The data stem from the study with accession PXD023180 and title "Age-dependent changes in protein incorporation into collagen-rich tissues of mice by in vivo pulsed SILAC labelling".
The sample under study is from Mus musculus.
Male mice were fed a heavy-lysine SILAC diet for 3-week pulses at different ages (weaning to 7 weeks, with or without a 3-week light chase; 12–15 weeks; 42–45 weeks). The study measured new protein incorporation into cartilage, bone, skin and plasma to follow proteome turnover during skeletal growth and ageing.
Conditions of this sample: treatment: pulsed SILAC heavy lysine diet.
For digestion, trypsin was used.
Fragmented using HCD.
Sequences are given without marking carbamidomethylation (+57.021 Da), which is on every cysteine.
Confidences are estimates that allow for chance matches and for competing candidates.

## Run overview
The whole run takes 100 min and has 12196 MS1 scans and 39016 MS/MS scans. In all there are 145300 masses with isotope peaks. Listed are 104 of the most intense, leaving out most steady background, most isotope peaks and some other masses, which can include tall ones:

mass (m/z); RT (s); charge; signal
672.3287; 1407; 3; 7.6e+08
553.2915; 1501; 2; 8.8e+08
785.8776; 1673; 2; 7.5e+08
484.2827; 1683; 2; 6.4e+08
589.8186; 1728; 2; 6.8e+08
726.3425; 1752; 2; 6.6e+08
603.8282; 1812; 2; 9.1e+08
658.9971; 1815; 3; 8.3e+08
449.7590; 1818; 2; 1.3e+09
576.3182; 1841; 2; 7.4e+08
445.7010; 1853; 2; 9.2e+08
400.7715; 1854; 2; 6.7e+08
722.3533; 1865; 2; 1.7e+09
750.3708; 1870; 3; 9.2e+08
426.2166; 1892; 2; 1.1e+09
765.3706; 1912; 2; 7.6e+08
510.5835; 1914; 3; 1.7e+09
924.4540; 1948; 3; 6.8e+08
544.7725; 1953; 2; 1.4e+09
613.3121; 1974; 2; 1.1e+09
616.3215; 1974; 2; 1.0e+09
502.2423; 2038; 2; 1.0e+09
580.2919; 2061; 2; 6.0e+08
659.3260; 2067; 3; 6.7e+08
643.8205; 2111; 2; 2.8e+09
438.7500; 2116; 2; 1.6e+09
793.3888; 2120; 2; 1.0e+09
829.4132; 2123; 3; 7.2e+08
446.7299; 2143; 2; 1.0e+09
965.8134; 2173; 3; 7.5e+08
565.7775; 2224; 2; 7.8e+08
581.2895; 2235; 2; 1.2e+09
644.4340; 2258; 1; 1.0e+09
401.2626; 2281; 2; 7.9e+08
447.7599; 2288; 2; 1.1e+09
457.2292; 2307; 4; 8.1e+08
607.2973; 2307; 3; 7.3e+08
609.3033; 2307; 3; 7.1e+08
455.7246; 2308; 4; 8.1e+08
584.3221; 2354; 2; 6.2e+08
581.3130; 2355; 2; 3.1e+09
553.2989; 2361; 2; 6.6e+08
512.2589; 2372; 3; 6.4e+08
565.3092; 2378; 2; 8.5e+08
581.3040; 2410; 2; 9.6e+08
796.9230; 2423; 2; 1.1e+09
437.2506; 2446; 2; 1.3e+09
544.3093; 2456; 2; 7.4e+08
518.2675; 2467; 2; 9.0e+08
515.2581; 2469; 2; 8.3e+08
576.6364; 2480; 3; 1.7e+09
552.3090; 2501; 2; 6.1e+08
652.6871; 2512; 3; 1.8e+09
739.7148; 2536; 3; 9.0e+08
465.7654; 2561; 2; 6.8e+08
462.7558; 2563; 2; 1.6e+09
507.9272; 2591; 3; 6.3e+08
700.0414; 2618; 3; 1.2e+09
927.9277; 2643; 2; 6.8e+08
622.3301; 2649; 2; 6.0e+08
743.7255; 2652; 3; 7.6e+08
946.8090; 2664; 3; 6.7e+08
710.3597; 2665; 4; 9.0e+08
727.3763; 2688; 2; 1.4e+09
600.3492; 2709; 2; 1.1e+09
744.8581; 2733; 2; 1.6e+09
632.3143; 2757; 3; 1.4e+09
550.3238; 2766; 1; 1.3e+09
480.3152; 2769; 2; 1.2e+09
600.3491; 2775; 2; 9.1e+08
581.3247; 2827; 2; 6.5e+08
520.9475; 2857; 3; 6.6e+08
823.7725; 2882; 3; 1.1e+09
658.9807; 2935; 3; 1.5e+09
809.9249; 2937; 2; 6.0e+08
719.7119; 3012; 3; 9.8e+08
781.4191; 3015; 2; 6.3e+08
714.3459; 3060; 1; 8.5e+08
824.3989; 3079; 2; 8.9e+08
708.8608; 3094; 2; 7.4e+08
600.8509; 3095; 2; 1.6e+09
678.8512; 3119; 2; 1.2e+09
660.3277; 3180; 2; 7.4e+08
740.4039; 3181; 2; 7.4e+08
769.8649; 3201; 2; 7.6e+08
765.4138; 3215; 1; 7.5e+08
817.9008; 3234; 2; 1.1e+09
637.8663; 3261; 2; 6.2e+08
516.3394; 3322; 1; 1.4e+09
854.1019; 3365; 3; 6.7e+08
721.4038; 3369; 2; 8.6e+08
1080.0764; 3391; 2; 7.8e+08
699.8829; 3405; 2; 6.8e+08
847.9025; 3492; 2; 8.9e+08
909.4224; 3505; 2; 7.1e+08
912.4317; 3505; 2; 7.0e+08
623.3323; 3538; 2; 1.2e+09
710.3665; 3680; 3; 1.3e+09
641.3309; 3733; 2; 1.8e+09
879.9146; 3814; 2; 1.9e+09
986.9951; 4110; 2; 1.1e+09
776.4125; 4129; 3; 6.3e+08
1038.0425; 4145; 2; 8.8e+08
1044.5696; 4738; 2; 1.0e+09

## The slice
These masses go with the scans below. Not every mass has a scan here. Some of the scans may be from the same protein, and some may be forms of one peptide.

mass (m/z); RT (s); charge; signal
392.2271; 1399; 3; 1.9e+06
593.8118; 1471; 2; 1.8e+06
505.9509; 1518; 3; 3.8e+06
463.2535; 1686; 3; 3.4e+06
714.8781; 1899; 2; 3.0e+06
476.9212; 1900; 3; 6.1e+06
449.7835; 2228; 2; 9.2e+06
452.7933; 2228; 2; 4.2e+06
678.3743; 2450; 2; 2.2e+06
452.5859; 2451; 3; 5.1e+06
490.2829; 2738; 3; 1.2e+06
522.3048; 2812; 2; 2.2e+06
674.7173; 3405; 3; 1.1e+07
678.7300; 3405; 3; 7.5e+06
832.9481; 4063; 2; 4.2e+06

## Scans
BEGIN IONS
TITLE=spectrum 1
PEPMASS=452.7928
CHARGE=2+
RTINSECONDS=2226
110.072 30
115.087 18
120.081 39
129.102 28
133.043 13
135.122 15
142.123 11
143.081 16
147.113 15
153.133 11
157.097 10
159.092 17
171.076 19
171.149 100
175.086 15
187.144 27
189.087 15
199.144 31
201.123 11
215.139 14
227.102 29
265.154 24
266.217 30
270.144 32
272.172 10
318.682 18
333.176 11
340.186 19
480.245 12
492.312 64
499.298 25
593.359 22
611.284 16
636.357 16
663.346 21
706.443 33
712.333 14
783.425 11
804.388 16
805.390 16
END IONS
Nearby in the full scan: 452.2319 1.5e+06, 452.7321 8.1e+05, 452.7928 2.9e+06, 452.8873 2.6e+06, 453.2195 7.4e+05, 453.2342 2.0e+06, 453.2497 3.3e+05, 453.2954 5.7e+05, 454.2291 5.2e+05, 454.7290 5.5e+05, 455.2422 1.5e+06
Proposed peptides:
1. VVITPEIK(+6.02)	99%
Interpreted peaks:
  135.12 y1-18
  153.13 y1
  171.15 a2
  199.14 b2
  266.22 y2
  340.19 int(PEI)
  492.31 y4
  593.36 y5
  706.44 y6

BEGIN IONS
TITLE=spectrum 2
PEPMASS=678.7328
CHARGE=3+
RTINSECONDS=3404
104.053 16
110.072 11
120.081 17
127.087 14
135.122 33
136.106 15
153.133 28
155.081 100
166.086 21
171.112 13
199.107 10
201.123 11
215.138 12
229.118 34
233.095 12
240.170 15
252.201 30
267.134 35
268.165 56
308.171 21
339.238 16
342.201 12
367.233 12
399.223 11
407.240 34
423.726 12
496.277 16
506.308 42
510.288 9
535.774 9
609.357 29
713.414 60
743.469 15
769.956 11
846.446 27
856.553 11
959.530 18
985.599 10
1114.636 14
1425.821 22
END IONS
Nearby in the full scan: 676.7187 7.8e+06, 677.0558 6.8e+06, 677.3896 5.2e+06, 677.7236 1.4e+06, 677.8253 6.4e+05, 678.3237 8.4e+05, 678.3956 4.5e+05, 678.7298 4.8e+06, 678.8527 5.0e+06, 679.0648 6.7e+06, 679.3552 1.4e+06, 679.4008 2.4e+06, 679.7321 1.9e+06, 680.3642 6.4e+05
Proposed peptides:
1. PGIVELPTLEELK(+6.02)VEEVK(+6.02)	99%
Interpreted peaks:
  127.09 a2
  135.12 y1-18
  136.11 y1-17
  153.13 y1
  155.08 b2
  171.11 int(GI)
  199.11 int(PT)
  201.12 int(VE-28)
  215.14 int(TL)
  229.12 int(VE)
  240.17 a3
  252.20 y2
  268.17 b3
  339.24 a4
  342.20 int(IVE)
  367.23 b4
  399.22 int(GIVE)
  496.28 b5
  510.29 y4
  609.36 b6
  713.41 b13(2+)
  743.47 y6
  769.96 y13(2+)
  856.55 y7
  985.60 y8
  1114.64 y9
  1425.82 b13

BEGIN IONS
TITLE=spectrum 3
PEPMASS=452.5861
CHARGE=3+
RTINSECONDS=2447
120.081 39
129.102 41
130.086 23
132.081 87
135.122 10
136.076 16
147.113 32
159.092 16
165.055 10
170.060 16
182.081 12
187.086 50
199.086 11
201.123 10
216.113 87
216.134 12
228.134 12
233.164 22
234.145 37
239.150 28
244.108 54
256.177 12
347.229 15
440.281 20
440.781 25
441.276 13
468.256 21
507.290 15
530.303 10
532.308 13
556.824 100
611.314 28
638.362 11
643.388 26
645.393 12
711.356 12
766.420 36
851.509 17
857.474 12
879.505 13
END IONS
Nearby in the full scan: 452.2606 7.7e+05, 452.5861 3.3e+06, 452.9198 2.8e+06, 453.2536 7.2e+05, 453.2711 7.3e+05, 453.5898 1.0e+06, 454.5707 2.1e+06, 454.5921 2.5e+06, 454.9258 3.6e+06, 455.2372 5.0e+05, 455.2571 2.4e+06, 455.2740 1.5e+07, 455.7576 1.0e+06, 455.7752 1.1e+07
Proposed peptides:
1. GWVRPDLGQLSK	99%
Interpreted peaks:
  129.10 y1-18
  130.09 y1-17
  147.11 y1
  159.09 imm W
  201.12 int(LS)
  216.11 a2
  216.13 y2-18
  234.15 y2
  244.11 b2
  256.18 int(VR)
  347.23 y3
  468.26 int(VRPD)
  507.29 y9(2+)
  532.31 y5
  556.82 y10(2+)
  645.39 y6
  711.36 b6
  857.47 y8

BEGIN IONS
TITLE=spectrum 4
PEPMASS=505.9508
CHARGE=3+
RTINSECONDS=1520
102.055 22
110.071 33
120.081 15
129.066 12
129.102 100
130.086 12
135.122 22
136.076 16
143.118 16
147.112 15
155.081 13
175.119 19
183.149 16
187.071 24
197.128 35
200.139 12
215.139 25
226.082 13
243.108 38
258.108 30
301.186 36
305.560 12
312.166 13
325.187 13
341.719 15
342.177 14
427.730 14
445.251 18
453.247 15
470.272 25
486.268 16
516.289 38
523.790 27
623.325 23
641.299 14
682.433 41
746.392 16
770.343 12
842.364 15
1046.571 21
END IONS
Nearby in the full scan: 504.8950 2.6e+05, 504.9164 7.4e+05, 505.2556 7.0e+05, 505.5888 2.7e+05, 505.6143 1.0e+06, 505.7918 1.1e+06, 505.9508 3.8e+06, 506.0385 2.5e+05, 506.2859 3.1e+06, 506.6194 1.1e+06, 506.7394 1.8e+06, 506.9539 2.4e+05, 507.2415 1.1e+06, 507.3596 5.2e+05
Proposed peptides:
1. KNQVPINVHANPGK	90%
Interpreted peaks:
  110.07 imm H
  129.10 y1-18
  130.09 y1-17
  147.11 y1
  301.19 y3
  312.17 y6(2+)
  325.19 int(QVP)
  342.18 int(NQV)
  453.25 b4-17
  470.27 b4
  486.27 y5
  523.79 y10(2+)
  623.33 y6
  1046.57 y10

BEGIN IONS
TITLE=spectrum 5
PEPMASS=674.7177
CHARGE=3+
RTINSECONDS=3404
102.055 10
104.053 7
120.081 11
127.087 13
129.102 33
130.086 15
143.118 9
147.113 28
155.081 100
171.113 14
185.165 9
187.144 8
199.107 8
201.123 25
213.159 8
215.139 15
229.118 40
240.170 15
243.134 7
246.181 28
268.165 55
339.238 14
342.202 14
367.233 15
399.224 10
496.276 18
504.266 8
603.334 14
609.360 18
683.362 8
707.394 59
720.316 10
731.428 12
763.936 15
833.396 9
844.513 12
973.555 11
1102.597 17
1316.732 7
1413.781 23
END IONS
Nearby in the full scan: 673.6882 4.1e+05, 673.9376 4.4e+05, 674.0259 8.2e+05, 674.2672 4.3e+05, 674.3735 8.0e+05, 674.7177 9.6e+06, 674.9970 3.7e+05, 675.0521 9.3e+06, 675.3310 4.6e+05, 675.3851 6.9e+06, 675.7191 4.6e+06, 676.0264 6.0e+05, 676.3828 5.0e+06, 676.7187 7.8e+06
Compared with scan 2, this peptide measures about 12.05 Da lighter. Shared peaks include scan 2's b2, b3, b4, b5 and b6. Moved by the same mass, divided by the ion's charge: that scan's y6 to 731.43, y7 to 844.51, y8 to 973.56, y9 to 1102.60, y13(2+) to 763.94.
Proposed peptides:
1. PGIVELPTLEELKVEEVK	99%
Interpreted peaks:
  102.06 imm E
  127.09 a2
  129.10 y1-18
  130.09 y1-17
  143.12 int(GI-28)
  147.11 y1
  155.08 b2
  171.11 int(GI)
  185.17 int(IV-28)
  187.14 int(TL-28)
  199.11 int(PT)
  201.12 int(VE-28)
  213.16 int(IV)
  215.14 int(TL)
  229.12 int(VE)
  240.17 a3
  243.13 int(EL)
  246.18 y2
  268.17 b3
  339.24 a4
  342.20 int(IVE)
  367.23 b4
  399.22 int(GIVE)
  496.28 b5
  504.27 y4
  603.33 y5
  609.36 b6
  683.36 int(PTLEEL)
  707.39 y12(2+)
  731.43 y6
  763.94 y13(2+)
  844.51 y7
  973.56 y8
  1102.60 y9
  1316.73 y11
  1413.78 y12

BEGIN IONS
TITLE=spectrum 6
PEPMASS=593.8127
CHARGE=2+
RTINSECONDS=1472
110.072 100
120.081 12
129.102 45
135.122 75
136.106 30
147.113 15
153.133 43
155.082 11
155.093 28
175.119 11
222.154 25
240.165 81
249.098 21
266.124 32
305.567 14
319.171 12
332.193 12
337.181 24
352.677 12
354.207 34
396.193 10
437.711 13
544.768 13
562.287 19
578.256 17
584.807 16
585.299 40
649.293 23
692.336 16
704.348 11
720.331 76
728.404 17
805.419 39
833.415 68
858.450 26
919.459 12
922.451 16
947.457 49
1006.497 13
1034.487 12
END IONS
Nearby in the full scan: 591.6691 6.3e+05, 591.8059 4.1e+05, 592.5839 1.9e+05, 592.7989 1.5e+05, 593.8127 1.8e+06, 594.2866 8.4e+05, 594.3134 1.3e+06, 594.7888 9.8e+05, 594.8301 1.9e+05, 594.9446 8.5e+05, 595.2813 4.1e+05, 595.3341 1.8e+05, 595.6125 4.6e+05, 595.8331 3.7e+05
Proposed peptides:
1. K(+6.02)FDHDALNSK(+6.02)	90%
Interpreted peaks:
  110.07 imm H
  120.08 imm F
  135.12 y1-18
  136.11 y1-17
  153.13 y1
  222.15 y2-18
  240.17 y2
  337.18 y3-17
  354.21 y3
  584.81 precursor-18(2+)
  585.30 precursor-17(2+)
  649.29 b5
  692.34 a6
  720.33 b6
  805.42 a7
  833.42 b7
  919.46 a8
  947.46 b8
  1006.50 a9
  1034.49 b9

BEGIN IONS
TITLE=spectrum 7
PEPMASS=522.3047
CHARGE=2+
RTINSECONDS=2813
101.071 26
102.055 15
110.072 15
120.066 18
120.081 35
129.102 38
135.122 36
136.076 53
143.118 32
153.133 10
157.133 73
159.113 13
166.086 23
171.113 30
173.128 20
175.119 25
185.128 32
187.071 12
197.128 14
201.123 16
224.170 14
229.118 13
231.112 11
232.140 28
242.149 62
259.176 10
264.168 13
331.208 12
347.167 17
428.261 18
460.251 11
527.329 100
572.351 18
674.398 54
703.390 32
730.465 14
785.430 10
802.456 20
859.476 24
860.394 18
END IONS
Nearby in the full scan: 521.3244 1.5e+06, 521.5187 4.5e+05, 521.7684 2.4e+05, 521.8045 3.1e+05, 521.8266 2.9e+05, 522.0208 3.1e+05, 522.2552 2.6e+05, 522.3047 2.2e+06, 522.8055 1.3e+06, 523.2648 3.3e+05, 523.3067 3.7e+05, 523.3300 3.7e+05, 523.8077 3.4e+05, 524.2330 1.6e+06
Proposed peptides:
1. ALGVMGLVQR	99%
Interpreted peaks:
  101.07 imm Q
  157.13 a2
  175.12 y1
  185.13 b2
  242.15 b3
  572.35 y5
  703.39 y6
  785.43 y7-17
  802.46 y7
  859.48 y8

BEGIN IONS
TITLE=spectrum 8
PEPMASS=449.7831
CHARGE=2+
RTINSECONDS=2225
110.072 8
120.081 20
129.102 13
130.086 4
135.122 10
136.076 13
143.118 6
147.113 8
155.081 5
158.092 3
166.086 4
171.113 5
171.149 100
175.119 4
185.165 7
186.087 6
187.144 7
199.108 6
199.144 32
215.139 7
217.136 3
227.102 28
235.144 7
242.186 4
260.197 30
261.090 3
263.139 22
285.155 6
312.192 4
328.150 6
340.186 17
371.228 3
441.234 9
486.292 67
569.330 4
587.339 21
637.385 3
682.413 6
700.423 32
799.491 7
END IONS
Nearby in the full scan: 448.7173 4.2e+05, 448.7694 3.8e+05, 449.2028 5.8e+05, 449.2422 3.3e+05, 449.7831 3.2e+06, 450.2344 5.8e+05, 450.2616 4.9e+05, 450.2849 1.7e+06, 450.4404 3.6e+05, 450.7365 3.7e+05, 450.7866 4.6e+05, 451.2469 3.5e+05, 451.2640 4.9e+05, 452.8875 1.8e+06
Against scan 1, this peptide measures about 6.02 Da lighter. Shared peaks include that scan's b2. Moved by the same mass: scan 1's y1 to 147.11, y2 to 260.20, y4 to 486.29, y5 to 587.34, y6 to 700.42.
Proposed peptides:
1. VVITPEIK	99%
Interpreted peaks:
  129.10 y1-18
  130.09 y1-17
  147.11 y1
  171.11 int(TP-28)
  171.15 a2
  187.14 int(IT-28)
  199.11 int(TP)
  199.14 b2
  215.14 int(IT)
  227.10 int(PE)
  242.19 y2-18
  260.20 y2
  312.19 int(ITP)
  328.15 int(TPE)
  340.19 int(PEI)
  371.23 y3-18
  441.23 int(ITPE)
  486.29 y4
  569.33 y5-18
  587.34 y5
  682.41 y6-18
  700.42 y6
  799.49 y7

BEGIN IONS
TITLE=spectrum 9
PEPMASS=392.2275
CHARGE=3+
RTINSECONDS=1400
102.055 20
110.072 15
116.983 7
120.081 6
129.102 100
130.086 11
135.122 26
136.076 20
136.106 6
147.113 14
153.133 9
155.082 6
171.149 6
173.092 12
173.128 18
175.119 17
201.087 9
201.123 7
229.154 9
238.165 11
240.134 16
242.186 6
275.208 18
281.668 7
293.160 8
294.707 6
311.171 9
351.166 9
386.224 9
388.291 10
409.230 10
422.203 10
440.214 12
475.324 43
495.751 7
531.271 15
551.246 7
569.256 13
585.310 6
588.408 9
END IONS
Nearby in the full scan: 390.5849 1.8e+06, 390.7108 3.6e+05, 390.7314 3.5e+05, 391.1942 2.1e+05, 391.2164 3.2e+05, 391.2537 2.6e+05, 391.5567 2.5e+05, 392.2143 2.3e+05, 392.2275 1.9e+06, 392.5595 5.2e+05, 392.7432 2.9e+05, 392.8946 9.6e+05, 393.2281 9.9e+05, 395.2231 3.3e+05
Proposed peptides:
1. EKAEELSLKK	99%
Interpreted peaks:
  102.06 a1
  129.10 y1-18
  130.09 y1-17
  147.11 y1
  238.17 y4(2+)
  240.13 b2-18
  275.21 y2
  294.71 y5(2+)
  311.17 b3-18
  386.22 precursor-18(3+)
  388.29 y3
  440.21 b4-18
  475.32 y4
  569.26 b5-18
  588.41 y5

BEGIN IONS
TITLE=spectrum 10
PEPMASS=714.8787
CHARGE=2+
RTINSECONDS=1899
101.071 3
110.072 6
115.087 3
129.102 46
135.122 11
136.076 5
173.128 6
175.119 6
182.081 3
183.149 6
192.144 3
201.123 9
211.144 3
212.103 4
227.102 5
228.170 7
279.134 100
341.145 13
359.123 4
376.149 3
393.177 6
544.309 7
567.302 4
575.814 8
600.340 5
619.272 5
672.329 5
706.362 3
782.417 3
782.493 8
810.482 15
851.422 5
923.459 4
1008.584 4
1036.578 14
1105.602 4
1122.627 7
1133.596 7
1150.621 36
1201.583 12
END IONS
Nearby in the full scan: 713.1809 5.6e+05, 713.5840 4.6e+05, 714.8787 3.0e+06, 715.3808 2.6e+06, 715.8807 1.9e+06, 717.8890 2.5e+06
Proposed peptides:
1. VKTDRPLPENPY	98%
Interpreted peaks:
  136.08 imm Y
  182.08 y1
  211.14 b2-17
  212.10 int(NP)
  227.10 int(PE)
  228.17 b2
  279.13 y2
  341.15 int(PEN)
  376.15 y3-17
  393.18 y3
  567.30 b10-17(2+)
  575.81 b10(2+)
  600.34 b5
  619.27 y5
  706.36 precursor-17(2+)
  782.49 a7
  810.48 b7
  1008.58 a9
  1036.58 b9
  1122.63 a10
  1133.60 b10-17
  1150.62 b10
  1201.58 y10

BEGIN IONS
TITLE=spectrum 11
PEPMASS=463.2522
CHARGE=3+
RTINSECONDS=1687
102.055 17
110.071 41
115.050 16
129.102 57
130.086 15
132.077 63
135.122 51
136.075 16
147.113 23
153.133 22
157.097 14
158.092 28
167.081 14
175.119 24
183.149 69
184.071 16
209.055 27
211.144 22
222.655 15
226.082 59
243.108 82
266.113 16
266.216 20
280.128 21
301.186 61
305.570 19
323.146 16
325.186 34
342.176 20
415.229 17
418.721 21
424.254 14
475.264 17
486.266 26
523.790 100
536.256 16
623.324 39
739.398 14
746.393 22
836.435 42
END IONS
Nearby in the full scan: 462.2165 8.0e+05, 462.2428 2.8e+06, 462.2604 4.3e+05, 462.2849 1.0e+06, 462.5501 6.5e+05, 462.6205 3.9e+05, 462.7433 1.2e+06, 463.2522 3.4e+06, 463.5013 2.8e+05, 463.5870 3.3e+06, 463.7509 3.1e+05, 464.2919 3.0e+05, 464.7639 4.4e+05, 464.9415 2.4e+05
Relative to scan 4, this peptide measures about 128.10 Da lighter. Recurring here: scan 4's y1, y3, y5, y6 and y10(2+). Shifted by that mass: scan 4's b4 to 342.18 (b3 here).
Proposed peptides:
1. NQVPINVHANPGK	99%
Interpreted peaks:
  110.07 imm H
  129.10 y1-18
  130.09 y1-17
  147.11 y1
  183.15 int(PI-28)
  211.14 int(PI)
  226.08 b2-17
  243.11 b2
  301.19 y3
  323.15 int(HAN)
  325.19 int(QVP)
  342.18 b3
  415.23 y4
  418.72 y8(2+)
  424.25 int(VPIN)
  475.26 y9(2+)
  486.27 y5
  523.79 y10(2+)
  623.32 y6
  836.44 y8

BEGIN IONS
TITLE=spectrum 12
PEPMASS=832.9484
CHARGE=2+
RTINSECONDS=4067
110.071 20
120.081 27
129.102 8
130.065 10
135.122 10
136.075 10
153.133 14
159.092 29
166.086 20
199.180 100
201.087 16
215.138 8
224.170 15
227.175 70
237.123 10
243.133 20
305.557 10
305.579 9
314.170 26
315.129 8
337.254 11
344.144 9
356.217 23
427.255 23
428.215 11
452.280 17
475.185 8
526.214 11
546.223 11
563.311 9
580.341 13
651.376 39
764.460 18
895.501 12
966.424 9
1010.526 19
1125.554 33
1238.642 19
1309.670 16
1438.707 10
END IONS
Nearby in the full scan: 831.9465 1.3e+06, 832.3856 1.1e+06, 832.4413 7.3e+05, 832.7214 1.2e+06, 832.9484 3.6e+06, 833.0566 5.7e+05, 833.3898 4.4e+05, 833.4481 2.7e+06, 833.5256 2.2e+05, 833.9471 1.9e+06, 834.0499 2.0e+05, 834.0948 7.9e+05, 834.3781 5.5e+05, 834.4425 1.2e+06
Proposed peptides:
1. LLEALDDMLAQDIAK(+6.02)	99%
Interpreted peaks:
  135.12 y1-18
  153.13 y1
  199.18 a2
  201.09 int(EA)
  215.14 int(LE-28)
  224.17 y2
  227.18 b2
  243.13 int(LE)
  314.17 int(LEA)
  315.13 int(AQD)
  337.25 y3
  344.14 int(LDD)
  356.22 b3
  427.26 b4
  428.22 int(LAQD)
  452.28 y4
  475.19 int(LDDM)
  563.31 y5-17
  580.34 y5
  651.38 y6
  764.46 y7
  895.50 y8
  1010.53 y9
  1125.55 y10
  1238.64 y11
  1309.67 y12
  1438.71 y13

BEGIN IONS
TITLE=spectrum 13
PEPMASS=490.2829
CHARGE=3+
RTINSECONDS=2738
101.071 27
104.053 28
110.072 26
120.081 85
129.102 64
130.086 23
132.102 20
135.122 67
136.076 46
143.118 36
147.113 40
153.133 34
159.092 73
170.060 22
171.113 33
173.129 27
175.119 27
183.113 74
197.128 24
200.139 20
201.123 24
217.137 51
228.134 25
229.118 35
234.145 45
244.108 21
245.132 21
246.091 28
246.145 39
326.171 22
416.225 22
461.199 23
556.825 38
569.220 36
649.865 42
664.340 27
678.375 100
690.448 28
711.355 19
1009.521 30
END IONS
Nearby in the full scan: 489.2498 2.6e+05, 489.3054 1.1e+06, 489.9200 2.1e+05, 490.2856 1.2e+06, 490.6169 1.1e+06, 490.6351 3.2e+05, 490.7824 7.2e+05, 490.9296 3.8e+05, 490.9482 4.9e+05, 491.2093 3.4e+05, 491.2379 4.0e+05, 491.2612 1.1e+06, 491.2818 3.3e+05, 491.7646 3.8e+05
Compared with scan 3, the neutral mass is about 113.09 Da heavier. Shared peaks include scan 3's y1, y2 and y10(2+).
Proposed peptides:
1. LGWVRPDLGQLSK	90%
Interpreted peaks:
  101.07 imm Q
  129.10 y1-18
  130.09 y1-17
  143.12 a2
  147.11 y1
  159.09 imm W
  171.11 b2
  234.15 y2
  326.17 int(PDL)
  556.83 y10(2+)
  649.87 y11(2+)
  678.38 y12(2+)

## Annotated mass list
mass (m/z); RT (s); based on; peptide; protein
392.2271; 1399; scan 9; EKAEELSLKK; Myom1
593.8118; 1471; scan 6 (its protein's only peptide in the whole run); K(+6.02)FDHDALNSK(+6.02); Sos2 (rests on one peptide)
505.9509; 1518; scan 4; KNQVPINVHANPGK; Myom1
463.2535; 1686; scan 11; NQVPINVHANPGK; Myom1
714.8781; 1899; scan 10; VKTDRPLPENPY; Ndufa8
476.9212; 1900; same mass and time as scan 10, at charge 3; VKTDRPLPENPY; Ndufa8
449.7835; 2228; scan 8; VVITPEIK; Myom1
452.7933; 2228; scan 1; VVITPEIK(+6.02); Myom1
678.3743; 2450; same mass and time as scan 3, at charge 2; GWVRPDLGQLSK; Ndufa8
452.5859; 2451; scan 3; GWVRPDLGQLSK; Ndufa8
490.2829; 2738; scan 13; LGWVRPDLGQLSK; Ndufa8
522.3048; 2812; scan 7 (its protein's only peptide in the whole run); ALGVMGLVQR; Lipe (rests on one peptide)
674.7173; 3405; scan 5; PGIVELPTLEELKVEEVK; Ndufa8
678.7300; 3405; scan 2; PGIVELPTLEELK(+6.02)VEEVK(+6.02); Ndufa8
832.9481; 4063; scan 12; LLEALDDMLAQDIAK(+6.02); Ehd2

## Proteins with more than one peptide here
- Scans 1, 4, 8, 9 and 11: 4 peptides of Myomesin-1 (Myom1, Q62234). These scans cover residues 228-237, 293-306 and 408-415 of its 1667 residues.
- Scans 2, 3, 5, 10 and 13: 4 peptides of NADH dehydrogenase [ubiquinone] 1 alpha subcomplex subunit 8 (Ndufa8, Q9DCJ5). These scans cover residues 2-19, 115-127 and 131-142 of its 172 residues.